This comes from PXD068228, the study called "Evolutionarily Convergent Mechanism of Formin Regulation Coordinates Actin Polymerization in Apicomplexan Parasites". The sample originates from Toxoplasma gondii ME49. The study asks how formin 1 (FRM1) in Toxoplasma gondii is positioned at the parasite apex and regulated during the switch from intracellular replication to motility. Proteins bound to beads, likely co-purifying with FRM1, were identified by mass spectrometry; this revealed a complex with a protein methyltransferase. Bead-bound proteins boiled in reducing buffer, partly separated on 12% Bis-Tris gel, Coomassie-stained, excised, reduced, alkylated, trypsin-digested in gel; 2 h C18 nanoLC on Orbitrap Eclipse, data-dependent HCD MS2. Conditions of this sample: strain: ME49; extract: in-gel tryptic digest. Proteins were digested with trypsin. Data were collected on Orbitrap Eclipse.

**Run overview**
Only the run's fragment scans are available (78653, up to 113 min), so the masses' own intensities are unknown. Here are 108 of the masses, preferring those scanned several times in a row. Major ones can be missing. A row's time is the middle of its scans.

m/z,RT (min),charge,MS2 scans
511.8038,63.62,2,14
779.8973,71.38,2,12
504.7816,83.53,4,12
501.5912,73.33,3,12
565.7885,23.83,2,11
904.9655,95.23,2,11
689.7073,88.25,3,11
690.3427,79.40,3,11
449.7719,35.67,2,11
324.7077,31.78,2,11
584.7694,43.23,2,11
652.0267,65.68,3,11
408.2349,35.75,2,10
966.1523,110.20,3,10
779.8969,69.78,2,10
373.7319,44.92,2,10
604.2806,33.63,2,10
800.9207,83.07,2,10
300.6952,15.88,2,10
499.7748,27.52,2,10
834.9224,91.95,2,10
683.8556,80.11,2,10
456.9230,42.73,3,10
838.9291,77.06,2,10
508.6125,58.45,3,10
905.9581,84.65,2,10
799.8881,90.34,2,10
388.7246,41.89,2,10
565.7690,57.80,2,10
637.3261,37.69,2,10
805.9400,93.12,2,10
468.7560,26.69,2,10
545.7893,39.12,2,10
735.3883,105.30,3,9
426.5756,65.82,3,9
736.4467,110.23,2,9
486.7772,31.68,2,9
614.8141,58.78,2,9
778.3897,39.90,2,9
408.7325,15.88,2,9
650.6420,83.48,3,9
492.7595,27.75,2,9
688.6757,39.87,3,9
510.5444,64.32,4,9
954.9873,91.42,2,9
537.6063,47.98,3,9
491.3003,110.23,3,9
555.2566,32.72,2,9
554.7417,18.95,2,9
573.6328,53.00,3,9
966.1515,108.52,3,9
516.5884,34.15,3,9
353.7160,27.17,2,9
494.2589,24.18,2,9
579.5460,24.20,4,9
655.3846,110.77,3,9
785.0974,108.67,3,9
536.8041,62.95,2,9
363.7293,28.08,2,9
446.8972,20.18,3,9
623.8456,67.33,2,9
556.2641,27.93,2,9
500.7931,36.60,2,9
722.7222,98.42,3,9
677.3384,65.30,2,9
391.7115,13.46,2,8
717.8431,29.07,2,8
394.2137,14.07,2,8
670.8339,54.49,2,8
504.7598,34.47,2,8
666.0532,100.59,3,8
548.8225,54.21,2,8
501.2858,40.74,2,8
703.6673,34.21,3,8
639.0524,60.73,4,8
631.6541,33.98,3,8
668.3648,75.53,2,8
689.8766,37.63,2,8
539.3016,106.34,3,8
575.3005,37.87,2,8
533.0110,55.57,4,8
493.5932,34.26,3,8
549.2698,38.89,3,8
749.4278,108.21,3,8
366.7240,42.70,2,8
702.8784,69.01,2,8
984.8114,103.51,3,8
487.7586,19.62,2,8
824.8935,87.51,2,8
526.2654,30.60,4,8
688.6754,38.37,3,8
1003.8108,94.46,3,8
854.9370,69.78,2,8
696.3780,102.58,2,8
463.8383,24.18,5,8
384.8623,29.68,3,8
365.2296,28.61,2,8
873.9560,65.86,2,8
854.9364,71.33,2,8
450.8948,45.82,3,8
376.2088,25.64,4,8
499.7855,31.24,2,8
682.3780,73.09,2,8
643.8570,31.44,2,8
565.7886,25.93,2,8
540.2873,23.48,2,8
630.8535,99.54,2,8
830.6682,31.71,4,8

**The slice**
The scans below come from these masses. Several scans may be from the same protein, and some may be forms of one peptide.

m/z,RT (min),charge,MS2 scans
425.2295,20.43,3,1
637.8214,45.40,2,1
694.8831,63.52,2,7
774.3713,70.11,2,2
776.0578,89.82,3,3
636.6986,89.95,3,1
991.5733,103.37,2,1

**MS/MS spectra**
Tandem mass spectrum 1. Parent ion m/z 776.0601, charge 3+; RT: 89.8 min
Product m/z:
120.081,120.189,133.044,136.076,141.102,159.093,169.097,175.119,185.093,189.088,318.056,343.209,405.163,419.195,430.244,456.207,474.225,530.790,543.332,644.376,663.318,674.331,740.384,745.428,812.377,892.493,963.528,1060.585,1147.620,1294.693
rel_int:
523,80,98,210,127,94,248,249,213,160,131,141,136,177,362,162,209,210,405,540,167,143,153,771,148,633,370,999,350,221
Top hit: STEGVSSLSPSFSPAFTTLSPAR
Match probability: 99%
Annotated peaks:
  120.081 F immonium
  141.102 PA-28 internal
  169.097 PA internal
  175.119 y1
  185.093 SP internal
  189.088 b2
  343.209 y3
  419.195 SPSF internal
  430.244 y4
  456.207 b5-18
  474.225 b5
  530.790 y10^2
  543.332 y5
  644.376 y6
  745.428 y7
  892.493 y8
  963.528 y9
  1060.585 y10
  1147.620 y11
  1294.693 y12

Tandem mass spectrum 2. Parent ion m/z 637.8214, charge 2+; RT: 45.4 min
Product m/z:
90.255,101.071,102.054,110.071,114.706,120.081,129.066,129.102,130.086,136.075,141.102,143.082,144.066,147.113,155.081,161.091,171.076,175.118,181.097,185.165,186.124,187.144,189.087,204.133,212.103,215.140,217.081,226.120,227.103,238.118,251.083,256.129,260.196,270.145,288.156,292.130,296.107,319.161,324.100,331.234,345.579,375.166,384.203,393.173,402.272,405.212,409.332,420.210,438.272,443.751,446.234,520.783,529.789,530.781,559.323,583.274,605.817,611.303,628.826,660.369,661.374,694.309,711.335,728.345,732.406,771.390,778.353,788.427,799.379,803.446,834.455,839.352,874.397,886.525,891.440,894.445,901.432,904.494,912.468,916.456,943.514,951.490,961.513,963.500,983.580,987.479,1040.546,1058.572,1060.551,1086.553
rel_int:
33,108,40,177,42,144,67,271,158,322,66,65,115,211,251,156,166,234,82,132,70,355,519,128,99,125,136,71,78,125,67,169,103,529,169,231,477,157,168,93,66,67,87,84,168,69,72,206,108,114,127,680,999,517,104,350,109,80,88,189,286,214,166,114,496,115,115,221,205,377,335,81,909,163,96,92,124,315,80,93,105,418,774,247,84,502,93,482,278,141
Top hit: DTPGTAAC[Carbamidomethyl]VAALK
Match probability: 90%
Annotated peaks:
  129.102 y1-18
  130.086 y1-17
  147.113 y1
  189.087 a2
  217.081 b2
  238.118 TPG-18 internal
  256.129 TPG internal
  260.196 y2
  331.234 y3
  402.272 y4
  443.751 y9-18^2
  520.783 y11-18^2
  529.789 y11^2
  628.826 prec-18^2
  661.374 y6
  732.406 y7
  803.446 y8
  904.494 y9
  943.514 y10-18
  961.513 y10
  1040.546 y11-18
  1058.572 y11

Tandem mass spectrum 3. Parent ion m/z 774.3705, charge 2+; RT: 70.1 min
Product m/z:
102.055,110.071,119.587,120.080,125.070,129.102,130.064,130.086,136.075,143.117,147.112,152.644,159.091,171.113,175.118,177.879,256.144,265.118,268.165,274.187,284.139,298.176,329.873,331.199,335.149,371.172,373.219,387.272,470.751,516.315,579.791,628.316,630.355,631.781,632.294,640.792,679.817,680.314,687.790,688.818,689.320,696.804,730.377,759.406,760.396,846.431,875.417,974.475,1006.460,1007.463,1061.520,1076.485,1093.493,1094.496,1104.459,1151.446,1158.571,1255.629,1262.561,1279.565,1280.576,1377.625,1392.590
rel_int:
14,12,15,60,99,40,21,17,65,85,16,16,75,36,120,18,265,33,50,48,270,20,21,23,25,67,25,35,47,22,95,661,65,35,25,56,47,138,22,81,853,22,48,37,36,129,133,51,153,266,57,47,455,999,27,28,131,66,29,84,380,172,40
Top hit: YEPPSVWGC[Carbamidomethyl]VPTR
Match probability: 98%
Annotated peaks:
  102.055 E immonium
  136.075 Y immonium
  159.091 W immonium
  175.118 y1
  265.118 a2
  298.176 VPT internal
  373.219 y3
  579.791 y10^2
  628.316 y11^2
  875.417 y7
  974.475 y8
  1061.520 y9
  1158.571 y10
  1255.629 y11
Likely also present: GLPWSC[Carbamidomethyl]SENEIVR (2+), giving b2 171.113, b3 268.165, y2 274.187, y3 387.272, y4 516.315, y5 630.355, y7 846.431, y8 1006.460, y9 1093.493, y10 1279.565

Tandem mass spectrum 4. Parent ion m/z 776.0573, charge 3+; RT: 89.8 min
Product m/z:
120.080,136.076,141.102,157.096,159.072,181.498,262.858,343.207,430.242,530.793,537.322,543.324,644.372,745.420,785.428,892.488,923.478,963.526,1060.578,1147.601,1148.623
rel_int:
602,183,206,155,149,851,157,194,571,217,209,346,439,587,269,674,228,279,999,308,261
The same precursor as scan 1 and at about the same time. Shared peaks include scan 1's y5, y6, y7, y8, y9, y10, y10^2 and y11.
Top hit: STEGVSSLSPSFSPAFTTLSPAR
Match probability: 90%
Annotated peaks:
  120.080 F immonium
  157.096 GV internal
  343.207 y3
  430.242 y4
  530.793 y10^2
  543.324 y5
  644.372 y6
  745.420 y7
  892.488 y8
  963.526 y9
  1060.578 y10
  1147.601 y11

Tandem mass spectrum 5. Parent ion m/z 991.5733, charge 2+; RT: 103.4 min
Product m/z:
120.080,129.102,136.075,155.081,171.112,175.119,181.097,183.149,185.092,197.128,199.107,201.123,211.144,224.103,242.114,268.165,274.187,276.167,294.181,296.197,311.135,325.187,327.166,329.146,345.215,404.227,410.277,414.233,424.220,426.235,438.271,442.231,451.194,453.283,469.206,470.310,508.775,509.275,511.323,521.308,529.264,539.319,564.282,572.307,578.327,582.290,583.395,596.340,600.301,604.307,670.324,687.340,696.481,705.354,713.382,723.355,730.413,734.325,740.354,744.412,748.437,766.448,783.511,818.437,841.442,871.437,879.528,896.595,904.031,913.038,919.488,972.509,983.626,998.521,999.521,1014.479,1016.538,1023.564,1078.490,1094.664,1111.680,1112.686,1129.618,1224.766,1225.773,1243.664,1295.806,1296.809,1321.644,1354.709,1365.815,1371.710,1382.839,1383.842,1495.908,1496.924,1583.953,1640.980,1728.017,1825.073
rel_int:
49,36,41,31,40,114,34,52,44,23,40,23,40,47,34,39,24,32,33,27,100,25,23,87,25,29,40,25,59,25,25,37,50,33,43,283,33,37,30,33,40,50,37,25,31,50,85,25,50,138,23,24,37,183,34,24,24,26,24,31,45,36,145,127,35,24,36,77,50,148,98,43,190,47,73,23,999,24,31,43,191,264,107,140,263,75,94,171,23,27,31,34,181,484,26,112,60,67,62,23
Top hit: SAPSGSISALQSISLLPVVR
Match probability: 99%
Annotated peaks:
  175.119 y1
  224.103 PSG-18 internal
  242.114 PSG internal
  274.187 y2
  296.197 PVV internal
  329.146 PSGS internal
  442.231 PSGSI internal
  453.283 y4-17
  469.206 b6-18
  470.310 y4
  529.264 PSGSIS internal
  572.307 a7
  582.290 b7-18
  583.395 y5
  600.301 b7
  687.340 b8
  696.481 y6
  740.354 b9-18
  783.511 y7
  896.595 y8
  904.031 y18-17^2
  983.626 y9
  999.521 b11
  1094.664 y10-17
  1111.680 y10
  1112.686 y10 13C
  1224.766 y11
  1295.806 y12
  1365.815 y13-17
  1382.839 y13
  1495.908 y14

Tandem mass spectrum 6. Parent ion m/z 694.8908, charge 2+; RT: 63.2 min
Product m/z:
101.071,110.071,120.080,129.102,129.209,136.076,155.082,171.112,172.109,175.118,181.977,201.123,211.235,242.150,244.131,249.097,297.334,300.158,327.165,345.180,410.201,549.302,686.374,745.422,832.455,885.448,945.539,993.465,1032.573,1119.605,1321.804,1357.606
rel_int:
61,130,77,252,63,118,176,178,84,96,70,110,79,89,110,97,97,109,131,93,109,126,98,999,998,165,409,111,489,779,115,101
Top hit: LGVSSLSPVVSSTR
Match probability: 99%
Annotated peaks:
  171.112 b2
  175.118 y1
  201.123 SL internal
  244.131 GVS internal
  549.302 y5
  686.374 prec-17^2
  745.422 y7
  832.455 y8
  945.539 y9
  1032.573 y10
  1119.605 y11

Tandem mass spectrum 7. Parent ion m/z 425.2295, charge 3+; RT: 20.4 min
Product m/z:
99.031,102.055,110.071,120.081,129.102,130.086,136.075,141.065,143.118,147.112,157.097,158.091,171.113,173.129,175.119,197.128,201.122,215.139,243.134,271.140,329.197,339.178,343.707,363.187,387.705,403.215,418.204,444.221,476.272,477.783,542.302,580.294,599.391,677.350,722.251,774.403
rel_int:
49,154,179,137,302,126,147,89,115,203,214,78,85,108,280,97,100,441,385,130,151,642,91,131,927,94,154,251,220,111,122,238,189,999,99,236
Top hit: LEVASPPGGHPGR
Match probability: 90%
Annotated peaks:
  102.055 E immonium
  110.071 H immonium
  143.118 VA-28 internal
  158.091 y1-17
  171.113 VA internal
  175.119 y1
  215.139 a2
  243.134 b2
  329.197 y3
  339.178 y7^2
  387.705 y8^2
  580.294 y6
  677.350 y7
  774.403 y8

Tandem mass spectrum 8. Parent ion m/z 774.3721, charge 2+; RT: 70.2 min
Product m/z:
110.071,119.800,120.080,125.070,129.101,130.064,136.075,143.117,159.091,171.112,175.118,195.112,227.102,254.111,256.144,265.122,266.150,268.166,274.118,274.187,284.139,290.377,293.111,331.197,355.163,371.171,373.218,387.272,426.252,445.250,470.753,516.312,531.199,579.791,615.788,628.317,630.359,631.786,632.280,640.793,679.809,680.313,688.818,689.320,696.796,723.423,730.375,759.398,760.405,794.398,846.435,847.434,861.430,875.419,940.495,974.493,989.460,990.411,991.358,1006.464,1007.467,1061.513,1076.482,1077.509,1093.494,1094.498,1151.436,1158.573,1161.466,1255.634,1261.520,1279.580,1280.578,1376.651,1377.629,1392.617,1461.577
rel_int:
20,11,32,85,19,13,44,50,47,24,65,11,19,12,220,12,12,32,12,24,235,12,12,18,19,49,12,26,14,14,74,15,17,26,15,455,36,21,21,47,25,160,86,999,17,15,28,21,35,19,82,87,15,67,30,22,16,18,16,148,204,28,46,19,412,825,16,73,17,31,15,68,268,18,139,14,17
Top hit: GLPWSC[Carbamidomethyl]SENEIVR picked at isotope +1
Match probability: 90%
Annotated peaks:
  143.117 a2
  159.091 W immonium
  171.112 b2
  175.118 y1
  268.166 b3
  274.187 y2
  371.171 PWS internal
  387.272 y3
  516.312 y4
  531.199 PWSC[Carbamidomethyl] internal
  630.359 y5
  631.786 y10-17^2
  679.809 y11-18^2
  680.313 y11-17^2
  688.818 y11^2
  689.320 y11^2 13C
  759.398 y6
  760.405 y6 13C
  846.435 y7
  847.434 y7 13C
  1006.464 y8
  1007.467 y8 13C
  1076.482 y9-17
  1093.494 y9
  1094.498 y9 13C
  1279.580 y10
  1280.578 y10 13C
  1376.651 y11

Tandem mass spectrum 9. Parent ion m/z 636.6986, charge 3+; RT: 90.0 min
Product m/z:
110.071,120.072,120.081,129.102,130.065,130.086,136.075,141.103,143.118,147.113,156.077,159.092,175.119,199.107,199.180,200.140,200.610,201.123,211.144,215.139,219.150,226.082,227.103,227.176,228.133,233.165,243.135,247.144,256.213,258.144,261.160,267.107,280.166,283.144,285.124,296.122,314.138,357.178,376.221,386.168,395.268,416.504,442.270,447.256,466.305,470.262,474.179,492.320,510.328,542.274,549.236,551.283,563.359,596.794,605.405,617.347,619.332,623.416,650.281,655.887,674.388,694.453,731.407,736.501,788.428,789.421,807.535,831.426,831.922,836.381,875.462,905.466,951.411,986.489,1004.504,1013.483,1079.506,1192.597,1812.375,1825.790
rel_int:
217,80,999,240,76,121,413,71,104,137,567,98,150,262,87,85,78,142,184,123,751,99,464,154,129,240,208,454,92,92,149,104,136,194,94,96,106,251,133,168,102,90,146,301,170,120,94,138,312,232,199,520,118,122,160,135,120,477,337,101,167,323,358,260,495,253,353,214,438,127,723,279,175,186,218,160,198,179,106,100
Top hit: LPLSVLLAPESGGGGIATQK
Match probability: 99%
Annotated peaks:
  129.102 y1-18
  130.086 y1-17
  147.113 y1
  211.144 b2
  228.133 GGI internal
  258.144 y2-17
  314.138 PES internal
  376.221 y3
  395.268 LLAP internal
  447.256 y4
  492.320 b5-18
  510.328 b5
  542.274 y12-18^2
  551.283 y12^2
  605.405 b6-18
  623.416 b6
  674.388 y7
  731.407 y8
  736.501 b7
  788.428 y9
  807.535 b8
  875.462 y10
  986.489 y11-18
  1004.504 y11

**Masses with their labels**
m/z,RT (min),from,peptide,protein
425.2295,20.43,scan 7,LEVASPPGGHPGR,Uncharacterized protein (S8G4C8)
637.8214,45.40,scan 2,DTPGTAAC[Carbamidomethyl]VAALK,FPL domain-containing protein (S8ERD1)
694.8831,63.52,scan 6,LGVSSLSPVVSSTR,FPL domain-containing protein (S8ERD1)
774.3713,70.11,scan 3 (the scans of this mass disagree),YEPPSVWGC[Carbamidomethyl]VPTR,Uncharacterized protein (S8G4C8)
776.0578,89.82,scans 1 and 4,STEGVSSLSPSFSPAFTTLSPAR,Uncharacterized protein (S8G4C8)
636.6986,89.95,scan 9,LPLSVLLAPESGGGGIATQK,Uncharacterized protein (S8G4C8)
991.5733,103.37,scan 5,SAPSGSISALQSISLLPVVR,Uncharacterized protein (S8G4C8)

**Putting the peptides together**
- Scans 1, 3, 4, 5, 7 and 9: 5 peptides of Uncharacterized protein (TGME49_214980, S8G4C8). These scans cover residues 474-496, 519-531, 778-797 and 920-952 of its 1109 residues.
- Scans 2 and 6: 2 peptides of FPL domain-containing protein (TGME49_313590, S8ERD1). These scans cover residues 296-308 and 1610-1623 of its 2303 residues.